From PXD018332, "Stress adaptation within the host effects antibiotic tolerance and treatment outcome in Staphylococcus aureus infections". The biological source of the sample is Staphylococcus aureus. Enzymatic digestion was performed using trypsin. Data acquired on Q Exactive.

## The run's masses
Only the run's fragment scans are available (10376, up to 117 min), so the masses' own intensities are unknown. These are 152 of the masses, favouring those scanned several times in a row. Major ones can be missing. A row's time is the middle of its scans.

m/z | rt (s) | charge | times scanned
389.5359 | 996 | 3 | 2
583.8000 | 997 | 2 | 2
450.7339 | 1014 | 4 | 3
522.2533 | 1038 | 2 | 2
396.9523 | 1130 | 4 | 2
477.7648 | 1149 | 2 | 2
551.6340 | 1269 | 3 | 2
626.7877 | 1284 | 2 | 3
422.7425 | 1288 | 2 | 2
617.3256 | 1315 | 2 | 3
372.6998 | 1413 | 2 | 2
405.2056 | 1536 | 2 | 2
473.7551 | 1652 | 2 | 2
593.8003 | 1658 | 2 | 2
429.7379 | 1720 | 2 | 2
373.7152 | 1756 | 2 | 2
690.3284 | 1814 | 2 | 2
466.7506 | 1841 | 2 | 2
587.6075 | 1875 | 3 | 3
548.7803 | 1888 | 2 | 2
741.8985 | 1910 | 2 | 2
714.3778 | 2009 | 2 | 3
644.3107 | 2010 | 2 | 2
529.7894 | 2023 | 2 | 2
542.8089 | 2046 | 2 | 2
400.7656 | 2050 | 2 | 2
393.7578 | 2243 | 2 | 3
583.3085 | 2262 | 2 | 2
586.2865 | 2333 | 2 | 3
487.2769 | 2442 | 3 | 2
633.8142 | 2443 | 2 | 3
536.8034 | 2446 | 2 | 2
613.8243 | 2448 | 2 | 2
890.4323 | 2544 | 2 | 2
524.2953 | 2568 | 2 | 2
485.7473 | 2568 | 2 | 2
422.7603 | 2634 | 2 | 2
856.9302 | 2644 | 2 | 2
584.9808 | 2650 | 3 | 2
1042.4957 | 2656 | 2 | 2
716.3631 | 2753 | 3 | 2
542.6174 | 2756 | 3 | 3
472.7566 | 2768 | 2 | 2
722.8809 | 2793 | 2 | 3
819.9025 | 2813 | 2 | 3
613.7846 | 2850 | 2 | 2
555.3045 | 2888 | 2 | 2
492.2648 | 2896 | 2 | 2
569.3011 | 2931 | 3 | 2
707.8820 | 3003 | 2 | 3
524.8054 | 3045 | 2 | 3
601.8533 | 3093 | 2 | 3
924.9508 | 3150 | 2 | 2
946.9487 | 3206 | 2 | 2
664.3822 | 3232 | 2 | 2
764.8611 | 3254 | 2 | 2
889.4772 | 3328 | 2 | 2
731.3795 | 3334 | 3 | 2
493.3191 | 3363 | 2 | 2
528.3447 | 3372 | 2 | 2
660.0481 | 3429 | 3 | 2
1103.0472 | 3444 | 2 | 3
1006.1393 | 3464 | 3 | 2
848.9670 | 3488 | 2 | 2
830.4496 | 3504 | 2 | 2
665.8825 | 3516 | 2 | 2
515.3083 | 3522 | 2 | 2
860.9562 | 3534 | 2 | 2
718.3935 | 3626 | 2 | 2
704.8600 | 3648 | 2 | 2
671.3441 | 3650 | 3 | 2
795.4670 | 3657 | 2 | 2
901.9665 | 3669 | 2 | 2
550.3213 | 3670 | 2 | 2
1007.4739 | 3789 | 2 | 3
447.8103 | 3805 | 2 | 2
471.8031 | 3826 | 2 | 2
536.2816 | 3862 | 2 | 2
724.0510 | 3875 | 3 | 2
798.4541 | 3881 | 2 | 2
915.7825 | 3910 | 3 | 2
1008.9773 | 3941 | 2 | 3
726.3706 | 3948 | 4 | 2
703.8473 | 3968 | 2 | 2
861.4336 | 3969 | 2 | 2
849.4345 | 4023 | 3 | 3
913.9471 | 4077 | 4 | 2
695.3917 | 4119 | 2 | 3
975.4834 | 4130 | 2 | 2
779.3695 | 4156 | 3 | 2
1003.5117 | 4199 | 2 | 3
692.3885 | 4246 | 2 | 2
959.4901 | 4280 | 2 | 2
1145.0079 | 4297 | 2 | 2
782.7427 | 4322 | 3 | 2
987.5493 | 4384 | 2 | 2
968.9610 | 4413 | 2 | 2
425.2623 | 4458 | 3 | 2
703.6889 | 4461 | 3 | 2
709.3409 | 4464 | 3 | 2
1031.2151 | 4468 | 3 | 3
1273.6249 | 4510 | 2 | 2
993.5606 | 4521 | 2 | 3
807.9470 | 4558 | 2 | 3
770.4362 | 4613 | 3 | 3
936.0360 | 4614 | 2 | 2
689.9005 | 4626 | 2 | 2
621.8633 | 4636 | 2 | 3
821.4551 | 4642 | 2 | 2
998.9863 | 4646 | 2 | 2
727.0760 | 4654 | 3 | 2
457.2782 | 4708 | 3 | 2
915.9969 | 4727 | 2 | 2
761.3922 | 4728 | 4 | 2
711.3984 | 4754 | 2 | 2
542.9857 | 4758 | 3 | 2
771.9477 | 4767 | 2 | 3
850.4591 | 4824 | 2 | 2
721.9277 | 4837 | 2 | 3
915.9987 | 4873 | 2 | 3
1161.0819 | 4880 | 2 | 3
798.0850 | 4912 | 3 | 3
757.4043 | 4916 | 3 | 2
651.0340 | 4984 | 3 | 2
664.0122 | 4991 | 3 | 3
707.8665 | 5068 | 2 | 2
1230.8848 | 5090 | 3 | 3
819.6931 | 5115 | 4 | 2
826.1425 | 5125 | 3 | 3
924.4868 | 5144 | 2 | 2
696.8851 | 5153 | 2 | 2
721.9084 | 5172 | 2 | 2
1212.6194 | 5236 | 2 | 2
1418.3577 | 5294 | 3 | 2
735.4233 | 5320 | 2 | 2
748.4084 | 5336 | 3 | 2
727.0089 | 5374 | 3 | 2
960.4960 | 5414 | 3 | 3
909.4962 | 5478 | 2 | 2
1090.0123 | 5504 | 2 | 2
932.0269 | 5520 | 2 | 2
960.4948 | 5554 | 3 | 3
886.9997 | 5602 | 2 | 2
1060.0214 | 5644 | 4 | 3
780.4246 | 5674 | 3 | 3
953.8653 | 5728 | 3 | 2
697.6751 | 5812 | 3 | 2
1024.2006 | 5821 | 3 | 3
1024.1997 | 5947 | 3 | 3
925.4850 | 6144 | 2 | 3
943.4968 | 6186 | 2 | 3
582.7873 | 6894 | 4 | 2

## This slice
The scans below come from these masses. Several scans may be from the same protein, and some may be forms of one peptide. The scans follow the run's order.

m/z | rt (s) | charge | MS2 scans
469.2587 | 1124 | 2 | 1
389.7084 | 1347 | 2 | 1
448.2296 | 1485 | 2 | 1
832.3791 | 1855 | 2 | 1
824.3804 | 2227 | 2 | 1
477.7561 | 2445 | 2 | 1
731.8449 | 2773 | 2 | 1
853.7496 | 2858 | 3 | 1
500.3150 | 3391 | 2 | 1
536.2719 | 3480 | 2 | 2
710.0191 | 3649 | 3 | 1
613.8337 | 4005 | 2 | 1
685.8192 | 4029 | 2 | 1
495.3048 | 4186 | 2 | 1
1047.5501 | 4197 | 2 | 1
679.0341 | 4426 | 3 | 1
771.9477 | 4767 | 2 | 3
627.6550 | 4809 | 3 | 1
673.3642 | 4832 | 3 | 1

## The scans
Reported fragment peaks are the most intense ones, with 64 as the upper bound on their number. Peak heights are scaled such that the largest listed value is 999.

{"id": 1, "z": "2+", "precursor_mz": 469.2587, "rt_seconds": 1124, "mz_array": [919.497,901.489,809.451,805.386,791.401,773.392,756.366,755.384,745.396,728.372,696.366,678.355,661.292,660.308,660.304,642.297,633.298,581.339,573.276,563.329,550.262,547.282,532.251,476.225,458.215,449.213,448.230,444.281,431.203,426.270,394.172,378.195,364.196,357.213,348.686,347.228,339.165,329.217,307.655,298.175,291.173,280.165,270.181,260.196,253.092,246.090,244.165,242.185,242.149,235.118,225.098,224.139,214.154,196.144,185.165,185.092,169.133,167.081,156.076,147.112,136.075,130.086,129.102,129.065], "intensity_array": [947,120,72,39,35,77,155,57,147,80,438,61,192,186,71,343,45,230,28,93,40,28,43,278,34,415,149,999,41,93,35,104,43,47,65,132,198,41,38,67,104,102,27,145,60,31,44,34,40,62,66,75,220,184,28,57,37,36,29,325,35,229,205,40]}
First choice: QIDHPSIK
Est. probability: 99%
Protein: Ornithine aminotransferase 2 (rocD2, P60297)
Peak identities:
m/z 147.112: y(1)
m/z 260.196: y(2)
m/z 347.228: y(3)
m/z 444.281: y(4)
m/z 581.339: y(5)
m/z 291.173: y(5)^2
m/z 696.366: y(6)
m/z 348.686: y(6)^2
m/z 809.451: y(7)
m/z 242.149: b(2)
m/z 791.401: b(7)
m/z 129.102: y(1)-H2O
m/z 130.086: y(1)-NH3
m/z 242.185: y(2)-H2O
m/z 329.217: y(3)-H2O
m/z 426.270: y(4)-H2O
m/z 563.329: y(5)-H2O
m/z 678.355: y(6)-H2O
m/z 224.139: b(2)-H2O
m/z 339.165: b(3)-H2O
m/z 476.225: b(4)-H2O
m/z 573.276: b(5)-H2O
m/z 660.308: b(6)-H2O
m/z 661.292: b(6)-NH3
m/z 773.392: b(7)-H2O
m/z 214.154: a(2)
m/z 167.081: PS-H2O internal
m/z 185.092: PS internal
m/z 225.098: DH-CO internal
m/z 235.118: HP internal
m/z 253.092: DH internal
m/z 280.165: PSI-H2O internal
m/z 298.175: PSI internal

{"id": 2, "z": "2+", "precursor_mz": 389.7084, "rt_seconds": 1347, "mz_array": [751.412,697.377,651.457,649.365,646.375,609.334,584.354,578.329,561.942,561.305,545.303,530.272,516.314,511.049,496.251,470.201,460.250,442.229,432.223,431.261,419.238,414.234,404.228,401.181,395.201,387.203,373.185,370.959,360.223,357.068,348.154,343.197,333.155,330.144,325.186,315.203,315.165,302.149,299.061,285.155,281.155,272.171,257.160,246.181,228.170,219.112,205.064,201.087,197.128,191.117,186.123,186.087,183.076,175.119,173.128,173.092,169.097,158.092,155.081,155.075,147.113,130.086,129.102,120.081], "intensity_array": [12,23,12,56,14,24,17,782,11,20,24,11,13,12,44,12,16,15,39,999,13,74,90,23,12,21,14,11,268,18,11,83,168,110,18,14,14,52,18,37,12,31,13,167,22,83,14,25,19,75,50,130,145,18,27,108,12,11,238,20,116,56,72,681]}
First choice: EAFANVK
Est. probability: 99%
Protein: UPF0342 protein SAV1845 (SAV1845, Q99T33)
Peak identities:
m/z 147.113: y(1)
m/z 246.181: y(2)
m/z 360.223: y(3)
m/z 431.261: y(4)
m/z 578.329: y(5)
m/z 649.365: y(6)
m/z 325.186: y(6)^2
m/z 201.087: b(2)
m/z 348.154: b(3)
m/z 129.102: y(1)-H2O
m/z 130.086: y(1)-NH3
m/z 228.170: y(2)-H2O
m/z 343.197: y(3)-NH3
m/z 414.234: y(4)-NH3
m/z 561.305: y(5)-NH3
m/z 281.155: y(5)-NH3^2
m/z 183.076: b(2)-H2O
m/z 330.144: b(3)-H2O
m/z 401.181: b(4)-H2O
m/z 173.092: a(2)
m/z 158.092: AN-CO internal
m/z 186.087: AN internal
m/z 191.117: AF-CO internal
m/z 219.112: AF internal
m/z 285.155: ANV internal
m/z 333.155: FAN internal
m/z 432.223: FANV internal
m/z 120.081: imm. F

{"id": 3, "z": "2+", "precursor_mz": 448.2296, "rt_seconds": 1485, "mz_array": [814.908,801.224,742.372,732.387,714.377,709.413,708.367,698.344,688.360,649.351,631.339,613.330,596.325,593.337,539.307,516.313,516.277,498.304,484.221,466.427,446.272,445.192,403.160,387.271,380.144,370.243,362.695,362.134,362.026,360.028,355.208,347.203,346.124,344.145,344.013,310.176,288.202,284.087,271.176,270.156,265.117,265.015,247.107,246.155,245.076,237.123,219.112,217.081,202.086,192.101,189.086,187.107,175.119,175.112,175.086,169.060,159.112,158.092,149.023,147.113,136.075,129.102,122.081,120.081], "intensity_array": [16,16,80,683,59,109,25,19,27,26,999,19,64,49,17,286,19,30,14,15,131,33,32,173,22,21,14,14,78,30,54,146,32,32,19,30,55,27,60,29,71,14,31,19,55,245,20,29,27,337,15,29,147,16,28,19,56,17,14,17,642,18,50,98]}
First choice: YTDEVIR
Est. probability: 99%
Protein: RsbU (rsbU, Q6XZ91)
Peak identities:
m/z 175.119: y(1)
m/z 288.202: y(2)
m/z 387.271: y(3)
m/z 516.313: y(4)
m/z 631.339: y(5)
m/z 732.387: y(6)
m/z 265.117: b(2)
m/z 380.144: b(3)
m/z 158.092: y(1)-NH3
m/z 271.176: y(2)-NH3
m/z 370.243: y(3)-NH3
m/z 498.304: y(4)-H2O
m/z 613.330: y(5)-H2O
m/z 714.377: y(6)-H2O
m/z 247.107: b(2)-H2O
m/z 362.134: b(3)-H2O
m/z 237.123: a(2)
m/z 189.086: TD-CO internal
m/z 217.081: TD internal
m/z 245.076: DE internal
m/z 344.145: DEV internal
m/z 346.124: TDE internal
m/z 445.192: TDEV internal
m/z 136.075: imm. Y

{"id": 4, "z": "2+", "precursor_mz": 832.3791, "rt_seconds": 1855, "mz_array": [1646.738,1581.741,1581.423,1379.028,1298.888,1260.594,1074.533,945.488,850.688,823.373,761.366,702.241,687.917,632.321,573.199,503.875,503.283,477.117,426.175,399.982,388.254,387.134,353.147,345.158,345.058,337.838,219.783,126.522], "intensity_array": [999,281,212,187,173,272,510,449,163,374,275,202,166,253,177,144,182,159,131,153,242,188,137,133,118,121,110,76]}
First choice: QM(ox)QGEEIAEEDLQK
Est. probability: 99%
Protein: UPF0342 protein SAV1845 (SAV1845, Q99T33)
Peak identities:
m/z 388.254: y(3)
m/z 503.283: y(4)
m/z 632.321: y(5)
m/z 761.366: y(6)
m/z 945.488: y(8)
m/z 1074.533: y(9)
m/z 1260.594: y(11)
m/z 387.134: b(3)-NH3
m/z 573.199: b(5)-NH3
m/z 702.241: b(6)-NH3
m/z 823.373: p-H2O^2

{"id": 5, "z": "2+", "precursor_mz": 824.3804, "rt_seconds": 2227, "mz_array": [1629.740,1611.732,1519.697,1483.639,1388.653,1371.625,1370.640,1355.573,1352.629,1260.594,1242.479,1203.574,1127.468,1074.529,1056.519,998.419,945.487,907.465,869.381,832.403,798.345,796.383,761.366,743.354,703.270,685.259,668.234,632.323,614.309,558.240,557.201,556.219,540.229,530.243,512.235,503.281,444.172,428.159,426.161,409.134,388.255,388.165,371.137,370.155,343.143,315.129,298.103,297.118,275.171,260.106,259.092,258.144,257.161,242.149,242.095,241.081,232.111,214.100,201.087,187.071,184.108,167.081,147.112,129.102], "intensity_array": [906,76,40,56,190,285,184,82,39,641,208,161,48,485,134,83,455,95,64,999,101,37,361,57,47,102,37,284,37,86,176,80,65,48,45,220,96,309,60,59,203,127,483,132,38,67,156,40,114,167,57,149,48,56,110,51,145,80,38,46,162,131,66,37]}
Against scan 4, the neutral mass is about 16.00 Da lighter. Shared peaks include that scan's y(3), y(4), y(5), y(6), y(8), y(9) and y(11).
First choice: QMQGEEIAEEDLQK
Est. probability: 99%
Protein: UPF0342 protein SAV1845 (SAV1845, Q99T33)
Peak identities:
m/z 147.112: y(1)
m/z 275.171: y(2)
m/z 388.255: y(3)
m/z 503.281: y(4)
m/z 632.323: y(5)
m/z 761.366: y(6)
m/z 832.403: y(7)
m/z 945.487: y(8)
m/z 1074.529: y(9)
m/z 1203.574: y(10)
m/z 1260.594: y(11)
m/z 1388.653: y(12)
m/z 1519.697: y(13)
m/z 260.106: b(2)
m/z 388.165: b(3)
m/z 703.270: b(6)
m/z 129.102: y(1)-H2O
m/z 257.161: y(2)-H2O
m/z 258.144: y(2)-NH3
m/z 614.309: y(5)-H2O
m/z 743.354: y(6)-H2O
m/z 1056.519: y(9)-H2O
m/z 1370.640: y(12)-H2O
m/z 1371.625: y(12)-NH3
m/z 242.095: b(2)-H2O
m/z 370.155: b(3)-H2O
m/z 371.137: b(3)-NH3
m/z 428.159: b(4)-NH3
m/z 556.219: b(5)-H2O
m/z 557.201: b(5)-NH3
m/z 685.259: b(6)-H2O
m/z 798.345: b(7)-H2O
m/z 869.381: b(8)-H2O
m/z 998.419: b(9)-H2O
m/z 1127.468: b(10)-H2O
m/z 1355.573: b(12)-H2O
m/z 1483.639: b(13)-H2O
m/z 232.111: a(2)
m/z 187.071: GE internal
m/z 201.087: AE internal
m/z 241.081: EE-H2O internal
m/z 242.149: LQ internal
m/z 259.092: EE internal
m/z 297.118: QGE-H2O internal
m/z 315.129: QGE internal
m/z 444.172: QGEE internal

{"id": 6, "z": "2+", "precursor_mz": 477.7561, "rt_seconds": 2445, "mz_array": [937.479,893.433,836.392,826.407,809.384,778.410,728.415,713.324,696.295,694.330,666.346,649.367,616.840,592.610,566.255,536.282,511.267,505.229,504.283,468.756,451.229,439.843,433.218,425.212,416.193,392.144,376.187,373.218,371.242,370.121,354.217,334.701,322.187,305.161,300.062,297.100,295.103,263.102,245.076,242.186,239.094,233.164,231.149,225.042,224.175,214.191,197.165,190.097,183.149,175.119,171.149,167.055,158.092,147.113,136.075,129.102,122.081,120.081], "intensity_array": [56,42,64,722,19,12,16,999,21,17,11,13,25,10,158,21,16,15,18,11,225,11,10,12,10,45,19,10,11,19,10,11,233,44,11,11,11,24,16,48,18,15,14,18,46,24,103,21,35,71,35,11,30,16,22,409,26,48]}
First choice: KLFDEFR
Est. probability: 99%
Protein: UPF0342 protein SAV1845 (SAV1845, Q99T33)
Peak identities:
m/z 175.119: y(1)
m/z 322.187: y(2)
m/z 451.229: y(3)
m/z 566.255: y(4)
m/z 713.324: y(5)
m/z 826.407: y(6)
m/z 242.186: b(2)
m/z 504.283: b(4)
m/z 158.092: y(1)-NH3
m/z 305.161: y(2)-NH3
m/z 433.218: y(3)-H2O
m/z 696.295: y(5)-NH3
m/z 809.384: y(6)-NH3
m/z 224.175: b(2)-H2O
m/z 371.242: b(3)-H2O
m/z 214.191: a(2)
m/z 245.076: DE internal
m/z 263.102: FD internal
m/z 376.187: LFD internal
m/z 392.144: FDE internal
m/z 505.229: LFDE internal
m/z 120.081: imm. F

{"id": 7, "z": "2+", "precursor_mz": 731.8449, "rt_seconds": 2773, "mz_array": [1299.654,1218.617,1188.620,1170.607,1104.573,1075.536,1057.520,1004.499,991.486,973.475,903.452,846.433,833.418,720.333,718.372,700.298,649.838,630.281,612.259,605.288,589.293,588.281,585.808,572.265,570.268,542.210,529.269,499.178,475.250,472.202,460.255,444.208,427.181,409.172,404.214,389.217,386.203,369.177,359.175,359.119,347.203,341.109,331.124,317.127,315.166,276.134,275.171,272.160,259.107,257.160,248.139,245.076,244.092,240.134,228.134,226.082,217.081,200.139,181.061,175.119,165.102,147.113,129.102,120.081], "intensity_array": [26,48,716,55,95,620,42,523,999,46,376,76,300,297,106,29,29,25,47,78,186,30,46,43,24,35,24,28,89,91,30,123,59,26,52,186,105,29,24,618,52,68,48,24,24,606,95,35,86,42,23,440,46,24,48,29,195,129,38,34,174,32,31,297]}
First choice: DENISALMNAEQK
Est. probability: 99%
Protein: UPF0342 protein SAV1845 (SAV1845, Q99T33)
Peak identities:
m/z 147.113: y(1)
m/z 275.171: y(2)
m/z 404.214: y(3)
m/z 475.250: y(4)
m/z 589.293: y(5)
m/z 720.333: y(6)
m/z 833.418: y(7)
m/z 991.486: y(9)
m/z 1104.573: y(10)
m/z 1218.617: y(11)
m/z 245.076: b(2)
m/z 359.119: b(3)
m/z 472.202: b(4)
m/z 129.102: y(1)-H2O
m/z 257.160: y(2)-H2O
m/z 386.203: y(3)-H2O
m/z 572.265: y(5)-NH3
m/z 973.475: y(9)-H2O
m/z 341.109: b(3)-H2O
m/z 542.210: b(5)-NH3
m/z 612.259: b(6)-H2O
m/z 217.081: a(2)
m/z 331.124: a(3)
m/z 444.208: a(4)
m/z 200.139: NI-CO internal
m/z 226.082: EN-H2O internal
m/z 228.134: NI internal
m/z 244.092: EN internal
m/z 272.160: ISA internal
m/z 315.166: NIS internal
m/z 317.127: MNA internal
m/z 359.175: LMN internal
Looks chimeric with: FQLATGQLEETAR, 2+, precursor 732.38. Ions: y(1) 175.119, b(2) 276.134, y(3) 347.203, b(3) 389.217, b(4) 460.255, y(5) 605.288, y(6) 718.372, y(7) 846.433, y(8) 903.452, y(9) 1004.499, y(10) 1075.536, y(11) 1188.620

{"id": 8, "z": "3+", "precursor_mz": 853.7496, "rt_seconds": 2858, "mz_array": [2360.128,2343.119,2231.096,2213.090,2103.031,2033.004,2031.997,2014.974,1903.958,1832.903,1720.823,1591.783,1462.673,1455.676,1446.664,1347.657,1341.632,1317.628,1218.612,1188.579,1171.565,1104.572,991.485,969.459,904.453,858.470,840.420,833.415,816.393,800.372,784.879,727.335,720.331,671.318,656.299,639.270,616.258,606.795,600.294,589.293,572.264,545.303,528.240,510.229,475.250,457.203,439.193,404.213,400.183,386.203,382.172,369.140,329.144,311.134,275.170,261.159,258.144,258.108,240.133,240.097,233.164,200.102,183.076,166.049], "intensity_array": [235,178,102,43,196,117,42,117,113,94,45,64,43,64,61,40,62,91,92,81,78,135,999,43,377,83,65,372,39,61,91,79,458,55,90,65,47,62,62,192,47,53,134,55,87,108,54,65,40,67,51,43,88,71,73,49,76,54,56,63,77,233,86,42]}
Relative to scan 7, this peptide measures about 1096.55 Da heavier. Shared peaks include scan 7's y(3), y(4), y(5), y(6), y(7), y(9), y(10) and y(11). Moved by the same mass: scan 7's b(2) to 1341.632 (b(12) here), b(3) to 1455.676 (b(13) here).
First choice: AQEQAQAIEKDENISALMNAEQK
Est. probability: 99%
Protein: UPF0342 protein SAV1845 (SAV1845, Q99T33)
Peak identities:
m/z 275.170: y(2)
m/z 404.213: y(3)
m/z 475.250: y(4)
m/z 589.293: y(5)
m/z 720.331: y(6)
m/z 833.415: y(7)
m/z 904.453: y(8)
m/z 991.485: y(9)
m/z 1104.572: y(10)
m/z 1218.612: y(11)
m/z 1347.657: y(12)
m/z 1462.673: y(13)
m/z 1832.903: y(16)
m/z 2031.997: y(18)
m/z 2103.031: y(19)
m/z 2231.096: y(20)
m/z 2360.128: y(21)
m/z 200.102: b(2)
m/z 329.144: b(3)
m/z 457.203: b(4)
m/z 528.240: b(5)
m/z 656.299: b(6)
m/z 727.335: b(7)
m/z 840.420: b(8)
m/z 969.459: b(9)
m/z 606.795: b(11)^2
m/z 1341.632: b(12)
m/z 671.318: b(12)^2
m/z 1455.676: b(13)
m/z 784.879: b(14)^2
m/z 258.144: y(2)-NH3
m/z 386.203: y(3)-H2O
m/z 572.264: y(5)-NH3
m/z 816.393: y(7)-NH3
m/z 2014.974: y(18)-NH3
m/z 2213.090: y(20)-H2O
m/z 2343.119: y(21)-NH3
m/z 1171.565: y(21)-H2O^2
m/z 183.076: b(2)-NH3
m/z 311.134: b(3)-H2O
m/z 439.193: b(4)-H2O
m/z 510.229: b(5)-H2O
m/z 639.270: b(6)-NH3
m/z 240.097: QE-H2O internal
m/z 258.108: QE internal
Looks chimeric with: LFEESNEDVVEIQR, 2+, precursor 853.91. Ions: b(2) 261.159, y(4) 545.303, y(7) 858.470, y(10) 1188.579, y(11) 1317.628, y(12) 1446.664

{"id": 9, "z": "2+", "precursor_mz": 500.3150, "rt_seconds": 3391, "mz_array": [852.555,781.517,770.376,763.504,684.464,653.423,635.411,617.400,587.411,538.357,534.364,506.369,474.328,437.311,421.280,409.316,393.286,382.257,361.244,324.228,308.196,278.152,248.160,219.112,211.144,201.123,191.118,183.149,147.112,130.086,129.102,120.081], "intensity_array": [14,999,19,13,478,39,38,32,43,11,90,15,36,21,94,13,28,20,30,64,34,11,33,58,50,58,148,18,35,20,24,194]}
First choice: FAPPLIITK
Est. probability: 99%
Protein: Ornithine aminotransferase 2 (rocD2, P60297)
Peak identities:
m/z 147.112: y(1)
m/z 248.160: y(2)
m/z 361.244: y(3)
m/z 474.328: y(4)
m/z 587.411: y(5)
m/z 684.464: y(6)
m/z 781.517: y(7)
m/z 852.555: y(8)
m/z 219.112: b(2)
m/z 129.102: y(1)-H2O
m/z 130.086: y(1)-NH3
m/z 763.504: y(7)-H2O
m/z 382.257: y(7)-H2O^2
m/z 191.118: a(2)
m/z 183.149: PL-CO internal
m/z 211.144: PL internal
m/z 308.196: PPL internal
m/z 324.228: PLI internal
m/z 421.280: PPLI internal
m/z 437.311: PLII internal
m/z 534.364: PPLII internal
m/z 538.357: PLIIT internal
m/z 635.411: PPLIIT internal
m/z 120.081: imm. F

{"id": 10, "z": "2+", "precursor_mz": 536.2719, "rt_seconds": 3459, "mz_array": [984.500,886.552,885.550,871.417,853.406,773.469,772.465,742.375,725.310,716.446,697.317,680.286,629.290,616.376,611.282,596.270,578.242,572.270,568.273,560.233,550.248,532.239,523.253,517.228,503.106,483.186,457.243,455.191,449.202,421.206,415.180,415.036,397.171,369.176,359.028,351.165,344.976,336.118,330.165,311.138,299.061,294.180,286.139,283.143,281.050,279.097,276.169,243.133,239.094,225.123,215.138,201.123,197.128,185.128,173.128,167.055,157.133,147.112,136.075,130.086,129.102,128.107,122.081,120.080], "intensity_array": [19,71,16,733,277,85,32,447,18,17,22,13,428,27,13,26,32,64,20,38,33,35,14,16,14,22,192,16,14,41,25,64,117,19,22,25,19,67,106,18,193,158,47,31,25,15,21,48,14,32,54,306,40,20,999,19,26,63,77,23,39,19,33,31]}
First choice: SLELGDYFK
Est. probability: 99%
Protein: Ornithine aminotransferase 2 (rocD2, P60297)
Peak identities:
m/z 147.112: y(1)
m/z 294.180: y(2)
m/z 457.243: y(3)
m/z 572.270: y(4)
m/z 629.290: y(5)
m/z 742.375: y(6)
m/z 871.417: y(7)
m/z 984.500: y(8)
m/z 201.123: b(2)
m/z 330.165: b(3)
m/z 129.102: y(1)-H2O
m/z 130.086: y(1)-NH3
m/z 276.169: y(2)-H2O
m/z 611.282: y(5)-H2O
m/z 853.406: y(7)-H2O
m/z 173.128: a(2)
m/z 215.138: LE-CO internal
m/z 225.123: LE-H2O internal
m/z 243.133: LE internal
m/z 279.097: DY internal
m/z 283.143: YF-CO internal
m/z 286.139: LGD internal
m/z 311.138: YF internal
m/z 336.118: GDY internal
m/z 415.180: ELGD internal
m/z 449.202: LGDY internal
m/z 483.186: GDYF internal
m/z 120.080: imm. F
m/z 136.075: imm. Y

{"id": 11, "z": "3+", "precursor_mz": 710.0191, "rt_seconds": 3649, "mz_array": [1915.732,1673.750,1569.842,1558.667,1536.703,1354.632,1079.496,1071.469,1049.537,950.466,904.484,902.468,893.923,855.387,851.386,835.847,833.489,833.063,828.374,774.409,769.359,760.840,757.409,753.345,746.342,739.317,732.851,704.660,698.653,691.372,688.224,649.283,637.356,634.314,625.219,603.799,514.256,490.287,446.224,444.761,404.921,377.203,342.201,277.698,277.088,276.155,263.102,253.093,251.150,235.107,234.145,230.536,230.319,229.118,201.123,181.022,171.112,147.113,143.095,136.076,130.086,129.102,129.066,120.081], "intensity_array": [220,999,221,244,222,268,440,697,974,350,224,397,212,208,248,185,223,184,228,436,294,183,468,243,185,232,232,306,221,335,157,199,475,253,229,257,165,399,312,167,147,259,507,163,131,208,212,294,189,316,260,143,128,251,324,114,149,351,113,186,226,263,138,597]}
First choice: LDLIHDQEDFGAHFLTEK
Est. probability: 99%
Protein: DNA polymerase III subunit alpha (dnaE, P63979)
Peak identities:
m/z 147.113: y(1)
m/z 276.155: y(2)
m/z 377.203: y(3)
m/z 490.287: y(4)
m/z 637.356: y(5)
m/z 774.409: y(6)
m/z 902.468: y(8)
m/z 1049.537: y(9)
m/z 1536.703: y(13)
m/z 1673.750: y(14)
m/z 893.923: y(15)^2
m/z 950.466: y(16)^2
m/z 229.118: b(2)
m/z 342.201: b(3)
m/z 1079.496: b(9)
m/z 1354.632: b(12)
m/z 746.342: b(13)^2
m/z 129.102: y(1)-H2O
m/z 130.086: y(1)-NH3
m/z 828.374: y(14)-H2O^2
m/z 201.123: a(2)
m/z 129.066: GA internal
m/z 235.107: DF-CO internal
m/z 251.150: IH internal
m/z 253.093: HD internal
m/z 263.102: DF internal
m/z 120.081: imm. F

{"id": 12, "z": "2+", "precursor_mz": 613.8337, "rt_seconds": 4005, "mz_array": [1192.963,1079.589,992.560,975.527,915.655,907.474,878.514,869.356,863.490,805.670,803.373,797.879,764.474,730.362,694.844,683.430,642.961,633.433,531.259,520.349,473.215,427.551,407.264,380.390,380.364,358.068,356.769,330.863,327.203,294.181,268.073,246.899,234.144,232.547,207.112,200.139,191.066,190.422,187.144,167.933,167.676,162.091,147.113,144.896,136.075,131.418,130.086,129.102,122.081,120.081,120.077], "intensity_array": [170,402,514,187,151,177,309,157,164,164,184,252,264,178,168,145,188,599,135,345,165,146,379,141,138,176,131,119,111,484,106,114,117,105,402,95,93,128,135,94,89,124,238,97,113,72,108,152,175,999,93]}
First choice: FSNNMIIIFK
Est. probability: 99%
Protein: a variant or close relative of DNA polymerase III subunit alpha (dnaE, P63979)
Peak identities:
m/z 147.113: y(1)
m/z 294.181: y(2)
m/z 407.264: y(3)
m/z 520.349: y(4)
m/z 633.433: y(5)
m/z 764.474: y(6)
m/z 878.514: y(7)
m/z 992.560: y(8)
m/z 1079.589: y(9)
m/z 129.102: y(1)-H2O
m/z 130.086: y(1)-NH3
m/z 975.527: y(8)-NH3
m/z 803.373: b(7)-NH3
m/z 207.112: a(2)
m/z 473.215: NNMI internal
m/z 120.081: imm. F

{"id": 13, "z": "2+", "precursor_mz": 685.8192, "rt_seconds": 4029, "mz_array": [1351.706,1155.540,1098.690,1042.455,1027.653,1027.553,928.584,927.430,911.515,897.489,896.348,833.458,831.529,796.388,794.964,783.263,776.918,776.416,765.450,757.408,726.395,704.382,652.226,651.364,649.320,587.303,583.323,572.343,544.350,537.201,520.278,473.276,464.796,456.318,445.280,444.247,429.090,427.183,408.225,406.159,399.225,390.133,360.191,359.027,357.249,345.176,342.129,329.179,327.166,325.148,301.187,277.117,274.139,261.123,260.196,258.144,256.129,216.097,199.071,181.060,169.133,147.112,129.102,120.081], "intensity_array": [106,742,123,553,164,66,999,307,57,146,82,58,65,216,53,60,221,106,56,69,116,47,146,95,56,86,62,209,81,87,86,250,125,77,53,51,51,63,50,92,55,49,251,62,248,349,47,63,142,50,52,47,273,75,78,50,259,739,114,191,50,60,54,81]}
First choice: SQIDMFEEMIK
Est. probability: 99%
Protein: DNA polymerase III subunit alpha (dnaE, P63979)
Peak identities:
m/z 147.112: y(1)
m/z 260.196: y(2)
m/z 520.278: y(4)
m/z 649.320: y(5)
m/z 796.388: y(6)
m/z 927.430: y(7)
m/z 1042.455: y(8)
m/z 1155.540: y(9)
m/z 216.097: b(2)
m/z 329.179: b(3)
m/z 129.102: y(1)-H2O
m/z 199.071: b(2)-NH3
m/z 427.183: b(4)-NH3
m/z 301.187: a(3)
m/z 390.133: EEM internal
m/z 406.159: FEE internal
m/z 537.201: MFEE internal
m/z 120.081: imm. F

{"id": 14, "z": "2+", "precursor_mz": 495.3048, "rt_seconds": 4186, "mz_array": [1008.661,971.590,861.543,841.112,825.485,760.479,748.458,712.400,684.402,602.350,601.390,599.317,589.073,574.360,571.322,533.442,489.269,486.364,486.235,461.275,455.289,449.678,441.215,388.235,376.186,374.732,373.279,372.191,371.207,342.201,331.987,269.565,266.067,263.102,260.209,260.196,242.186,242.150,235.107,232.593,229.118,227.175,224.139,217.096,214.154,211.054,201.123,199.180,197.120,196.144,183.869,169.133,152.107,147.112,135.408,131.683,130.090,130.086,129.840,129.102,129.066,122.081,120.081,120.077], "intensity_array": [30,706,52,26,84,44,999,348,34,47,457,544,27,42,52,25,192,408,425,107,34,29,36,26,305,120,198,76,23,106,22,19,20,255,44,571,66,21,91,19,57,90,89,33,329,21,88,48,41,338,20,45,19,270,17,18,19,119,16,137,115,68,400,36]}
First choice: QIFDLILK
Est. probability: 99%
Protein: DNA polymerase III subunit alpha (dnaE, P63979)
Peak identities:
m/z 147.112: y(1)
m/z 260.196: y(2)
m/z 373.279: y(3)
m/z 486.364: y(4)
m/z 601.390: y(5)
m/z 748.458: y(6)
m/z 374.732: y(6)^2
m/z 861.543: y(7)
m/z 242.150: b(2)
m/z 129.102: y(1)-H2O
m/z 130.086: y(1)-NH3
m/z 242.186: y(2)-H2O
m/z 224.139: b(2)-H2O
m/z 371.207: b(3)-H2O
m/z 372.191: b(3)-NH3
m/z 486.235: b(4)-H2O
m/z 599.317: b(5)-H2O
m/z 712.400: b(6)-H2O
m/z 825.485: b(7)-H2O
m/z 214.154: a(2)
m/z 199.180: LI-CO internal
m/z 201.123: DL-CO internal
m/z 227.175: LI internal
m/z 229.118: DL internal
m/z 235.107: FD-CO internal
m/z 263.102: FD internal
m/z 342.201: DLI internal
m/z 376.186: IFD internal
m/z 455.289: DLIL internal
m/z 489.269: IFDL internal
m/z 120.081: imm. F

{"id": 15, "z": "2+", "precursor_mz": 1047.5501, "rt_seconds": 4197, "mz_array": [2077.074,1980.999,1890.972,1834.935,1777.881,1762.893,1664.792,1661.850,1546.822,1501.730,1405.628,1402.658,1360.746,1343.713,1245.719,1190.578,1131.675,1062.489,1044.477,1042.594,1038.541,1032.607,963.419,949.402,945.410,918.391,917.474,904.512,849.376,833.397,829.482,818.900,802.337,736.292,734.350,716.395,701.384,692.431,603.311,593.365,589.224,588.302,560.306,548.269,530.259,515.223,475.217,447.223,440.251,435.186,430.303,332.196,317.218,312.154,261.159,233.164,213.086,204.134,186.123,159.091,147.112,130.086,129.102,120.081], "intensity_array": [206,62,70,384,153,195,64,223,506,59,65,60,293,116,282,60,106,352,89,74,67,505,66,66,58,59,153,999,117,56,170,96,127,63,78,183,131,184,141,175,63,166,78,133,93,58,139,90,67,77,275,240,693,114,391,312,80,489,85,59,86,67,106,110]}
First choice: LFATDWDNVKPDVYILGK
Est. probability: 99%
Protein: Ornithine aminotransferase 2 (rocD2, P60297)
Peak identities:
m/z 147.112: y(1)
m/z 204.134: y(2)
m/z 317.218: y(3)
m/z 430.303: y(4)
m/z 593.365: y(5)
m/z 692.431: y(6)
m/z 904.512: y(8)
m/z 1032.607: y(9)
m/z 1131.675: y(10)
m/z 1245.719: y(11)
m/z 1360.746: y(12)
m/z 1546.822: y(13)
m/z 1661.850: y(14)
m/z 1762.893: y(15)
m/z 917.474: y(16)^2
m/z 1980.999: y(17)
m/z 261.159: b(2)
m/z 332.196: b(3)
m/z 548.269: b(5)
m/z 734.350: b(6)
m/z 849.376: b(7)
m/z 963.419: b(8)
m/z 1062.489: b(9)
m/z 1190.578: b(10)
m/z 1402.658: b(12)
m/z 1501.730: b(13)
m/z 1664.792: b(14)
m/z 1777.881: b(15)
m/z 1890.972: b(16)
m/z 129.102: y(1)-H2O
m/z 130.086: y(1)-NH3
m/z 186.123: y(2)-H2O
m/z 1343.713: y(12)-NH3
m/z 530.259: b(5)-H2O
m/z 945.410: b(8)-H2O
m/z 1044.477: b(9)-H2O
m/z 233.164: a(2)
m/z 1038.541: p-H2O^2
m/z 213.086: PD internal
m/z 312.154: PDV internal
m/z 435.186: FATD internal
m/z 440.251: VKPD internal
m/z 475.217: PDVY internal
m/z 515.223: WDNV internal
m/z 588.302: PDVYI internal
m/z 701.384: PDVYIL internal
m/z 120.081: imm. F
m/z 159.091: imm. W

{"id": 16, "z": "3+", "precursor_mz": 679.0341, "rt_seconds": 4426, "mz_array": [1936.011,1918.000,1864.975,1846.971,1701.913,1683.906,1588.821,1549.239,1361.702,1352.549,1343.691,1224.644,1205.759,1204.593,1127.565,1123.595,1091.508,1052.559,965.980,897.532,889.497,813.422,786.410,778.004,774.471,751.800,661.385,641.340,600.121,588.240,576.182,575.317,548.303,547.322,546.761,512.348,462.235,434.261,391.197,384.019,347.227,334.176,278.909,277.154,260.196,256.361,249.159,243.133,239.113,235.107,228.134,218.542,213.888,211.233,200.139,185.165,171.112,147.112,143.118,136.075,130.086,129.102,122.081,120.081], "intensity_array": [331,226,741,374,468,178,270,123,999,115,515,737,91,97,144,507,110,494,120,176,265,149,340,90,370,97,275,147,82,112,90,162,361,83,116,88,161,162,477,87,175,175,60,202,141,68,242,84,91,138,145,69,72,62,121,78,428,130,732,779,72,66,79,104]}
First choice: VAYLNIHTAYDLLNSSLK
Est. probability: 99%
Protein: DNA polymerase III subunit alpha (dnaE, P63979)
Peak identities:
m/z 147.112: y(1)
m/z 260.196: y(2)
m/z 347.227: y(3)
m/z 434.261: y(4)
m/z 548.303: y(5)
m/z 661.385: y(6)
m/z 774.471: y(7)
m/z 889.497: y(8)
m/z 1052.559: y(9)
m/z 1123.595: y(10)
m/z 1224.644: y(11)
m/z 1361.702: y(12)
m/z 1588.821: y(14)
m/z 1701.913: y(15)
m/z 1864.975: y(16)
m/z 1936.011: y(17)
m/z 171.112: b(2)
m/z 334.176: b(3)
m/z 129.102: y(1)-H2O
m/z 130.086: y(1)-NH3
m/z 1343.691: y(12)-H2O
m/z 786.410: y(14)-NH3^2
m/z 1683.906: y(15)-H2O
m/z 1846.971: y(16)-H2O
m/z 1918.000: y(17)-H2O
m/z 143.118: a(2)
m/z 200.139: LN-CO internal
m/z 228.134: LN internal
m/z 235.107: AY internal
m/z 239.113: HT internal
m/z 249.159: YL-CO internal
m/z 277.154: YL internal
m/z 391.197: YLN internal
m/z 462.235: AYLN internal
m/z 136.075: imm. Y

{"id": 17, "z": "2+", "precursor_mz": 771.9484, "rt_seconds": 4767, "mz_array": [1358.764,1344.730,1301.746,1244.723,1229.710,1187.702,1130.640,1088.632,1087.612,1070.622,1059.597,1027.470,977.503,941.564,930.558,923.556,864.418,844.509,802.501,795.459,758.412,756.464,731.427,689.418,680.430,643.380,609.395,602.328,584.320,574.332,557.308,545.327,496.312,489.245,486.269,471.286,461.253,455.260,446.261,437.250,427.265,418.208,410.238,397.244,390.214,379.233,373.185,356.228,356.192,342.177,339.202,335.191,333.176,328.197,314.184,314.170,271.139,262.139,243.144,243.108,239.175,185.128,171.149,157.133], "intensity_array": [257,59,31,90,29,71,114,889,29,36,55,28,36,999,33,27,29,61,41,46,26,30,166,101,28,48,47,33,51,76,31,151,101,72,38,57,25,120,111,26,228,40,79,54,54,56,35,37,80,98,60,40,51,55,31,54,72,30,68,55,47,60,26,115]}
First choice: ALGGGVFPISVVLADK
Est. probability: 99%
Protein: Ornithine aminotransferase 2 (rocD2, P60297)
Peak identities:
m/z 262.139: y(2)
m/z 333.176: y(3)
m/z 446.261: y(4)
m/z 545.327: y(5)
m/z 731.427: y(7)
m/z 844.509: y(8)
m/z 941.564: y(9)
m/z 471.286: y(9)^2
m/z 1088.632: y(10)
m/z 1187.702: y(11)
m/z 1244.723: y(12)
m/z 1301.746: y(13)
m/z 1358.764: y(14)
m/z 185.128: b(2)
m/z 356.192: b(5)
m/z 455.260: b(6)
m/z 602.328: b(7)
m/z 923.556: y(9)-H2O
m/z 1070.622: y(10)-H2O
m/z 437.250: b(6)-H2O
m/z 584.320: b(7)-H2O
m/z 157.133: a(2)
m/z 328.197: a(5)
m/z 427.265: a(6)
m/z 574.332: a(7)
m/z 271.139: GGGV internal
m/z 397.244: PISV internal
m/z 496.312: PISVV internal
m/z 609.395: PISVVL internal

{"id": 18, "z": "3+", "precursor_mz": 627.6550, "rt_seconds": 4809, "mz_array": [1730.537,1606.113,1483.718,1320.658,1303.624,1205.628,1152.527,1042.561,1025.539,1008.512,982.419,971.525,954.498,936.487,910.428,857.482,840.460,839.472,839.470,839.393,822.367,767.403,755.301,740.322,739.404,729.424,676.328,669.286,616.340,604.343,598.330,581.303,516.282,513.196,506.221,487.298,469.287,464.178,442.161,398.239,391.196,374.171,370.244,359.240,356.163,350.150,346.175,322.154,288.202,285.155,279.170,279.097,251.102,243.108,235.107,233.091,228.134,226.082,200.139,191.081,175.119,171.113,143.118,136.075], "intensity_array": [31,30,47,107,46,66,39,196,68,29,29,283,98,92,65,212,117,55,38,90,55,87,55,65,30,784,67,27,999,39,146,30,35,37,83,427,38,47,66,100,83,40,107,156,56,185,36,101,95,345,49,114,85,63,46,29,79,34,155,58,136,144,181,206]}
First choice: AVNLYDYANQLEQALR
Est. probability: 99%
Protein: UPF0342 protein SAV1845 (SAV1845, Q99T33)
Peak identities:
m/z 175.119: y(1)
m/z 288.202: y(2)
m/z 359.240: y(3)
m/z 487.298: y(4)
m/z 616.340: y(5)
m/z 729.424: y(6)
m/z 857.482: y(7)
m/z 971.525: y(8)
m/z 1042.561: y(9)
m/z 1205.628: y(10)
m/z 1320.658: y(11)
m/z 1483.718: y(12)
m/z 171.113: b(2)
m/z 285.155: b(3)
m/z 398.239: b(4)
m/z 676.328: b(6)
m/z 839.393: b(7)
m/z 910.428: b(8)
m/z 1152.527: b(10)
m/z 469.287: y(4)-H2O
m/z 598.330: y(5)-H2O
m/z 839.472: y(7)-H2O
m/z 840.460: y(7)-NH3
m/z 954.498: y(8)-NH3
m/z 1025.539: y(9)-NH3
m/z 1303.624: y(11)-NH3
m/z 822.367: b(7)-NH3
m/z 143.118: a(2)
m/z 370.244: a(4)
m/z 200.139: NL-CO internal
m/z 228.134: NL internal
m/z 235.107: YA internal
m/z 243.108: NQ internal
m/z 251.102: YD-CO internal
m/z 279.097: YD internal
m/z 391.196: NLY internal
m/z 442.161: YDY internal
m/z 464.178: DYAN internal
m/z 506.221: NLYD internal
m/z 513.196: YDYA internal
m/z 136.075: imm. Y

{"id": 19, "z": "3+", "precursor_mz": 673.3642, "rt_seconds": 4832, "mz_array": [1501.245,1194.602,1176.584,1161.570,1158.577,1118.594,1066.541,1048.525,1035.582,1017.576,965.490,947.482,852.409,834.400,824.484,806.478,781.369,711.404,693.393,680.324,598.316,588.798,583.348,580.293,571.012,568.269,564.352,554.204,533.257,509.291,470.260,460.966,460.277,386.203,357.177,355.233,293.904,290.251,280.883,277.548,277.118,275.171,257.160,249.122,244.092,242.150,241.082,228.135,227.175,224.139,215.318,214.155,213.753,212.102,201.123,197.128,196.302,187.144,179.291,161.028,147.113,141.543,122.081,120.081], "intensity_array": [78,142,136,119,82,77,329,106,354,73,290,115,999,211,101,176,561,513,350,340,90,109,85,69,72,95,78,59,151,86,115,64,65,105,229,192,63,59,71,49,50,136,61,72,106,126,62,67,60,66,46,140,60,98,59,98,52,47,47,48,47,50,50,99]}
First choice: QLIINEIQTLATFEEQK
Est. probability: 99%
Protein: DNA polymerase III subunit alpha (dnaE, P63979)
Peak identities:
m/z 147.113: y(1)
m/z 275.171: y(2)
m/z 533.257: y(4)
m/z 680.324: y(5)
m/z 781.369: y(6)
m/z 852.409: y(7)
m/z 965.490: y(8)
m/z 1066.541: y(9)
m/z 1194.602: y(10)
m/z 242.150: b(2)
m/z 355.233: b(3)
m/z 711.404: b(6)
m/z 824.484: b(7)
m/z 257.160: y(2)-H2O
m/z 386.203: y(3)-H2O
m/z 834.400: y(7)-H2O
m/z 947.482: y(8)-H2O
m/z 1048.525: y(9)-H2O
m/z 1176.584: y(10)-H2O
m/z 588.798: y(10)-H2O^2
m/z 224.139: b(2)-H2O
m/z 564.352: b(5)-H2O
m/z 693.393: b(6)-H2O
m/z 806.478: b(7)-H2O
m/z 1035.582: b(9)-H2O
m/z 214.155: a(2)
m/z 227.175: LI internal
m/z 228.135: IN internal
m/z 244.092: NE internal
m/z 249.122: TF internal
m/z 277.118: FE internal
m/z 357.177: INE internal
m/z 470.260: IINE internal
m/z 120.081: imm. F

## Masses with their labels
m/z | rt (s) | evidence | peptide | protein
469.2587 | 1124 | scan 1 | QIDHPSIK | rocD2
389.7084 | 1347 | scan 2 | EAFANVK | SAV1845
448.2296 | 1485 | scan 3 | YTDEVIR | rsbU
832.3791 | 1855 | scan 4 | QM(ox)QGEEIAEEDLQK | SAV1845
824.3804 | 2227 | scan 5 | QMQGEEIAEEDLQK | SAV1845
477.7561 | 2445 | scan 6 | KLFDEFR | SAV1845
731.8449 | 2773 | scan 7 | DENISALMNAEQK | SAV1845
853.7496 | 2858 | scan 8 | AQEQAQAIEKDENISALMNAEQK | SAV1845
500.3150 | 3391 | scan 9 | FAPPLIITK | rocD2
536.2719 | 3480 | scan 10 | SLELGDYFK | rocD2
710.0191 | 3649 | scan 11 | LDLIHDQEDFGAHFLTEK | dnaE
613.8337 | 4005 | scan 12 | FSNNMIIIFK | a variant or close relative of dnaE
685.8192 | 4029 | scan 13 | SQIDMFEEMIK | dnaE
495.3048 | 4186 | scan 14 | QIFDLILK | dnaE
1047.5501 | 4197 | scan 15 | LFATDWDNVKPDVYILGK | rocD2
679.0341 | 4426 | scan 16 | VAYLNIHTAYDLLNSSLK | dnaE
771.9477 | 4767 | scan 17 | ALGGGVFPISVVLADK | rocD2
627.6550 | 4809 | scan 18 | AVNLYDYANQLEQALR | SAV1845
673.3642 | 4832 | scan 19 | QLIINEIQTLATFEEQK | dnaE

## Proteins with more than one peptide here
- Scans 1, 9, 10, 15 and 17: 5 peptides of Ornithine aminotransferase 2 (rocD2, P60297). These scans cover residues 238-271, 312-320, 325-332 and 373-381 of its 396 residues.
- Scans 2, 4, 5, 6, 7, 8 and 18: 6 peptides of UPF0342 protein SAV1845 (SAV1845, Q99T33). These scans cover residues 2-17, 27-33, 40-46 and 56-92 of its 114 residues.
- Scans 11, 12, 13, 14, 16 and 19: 6 peptides of DNA polymerase III subunit alpha (dnaE, P63979) or of its close relatives.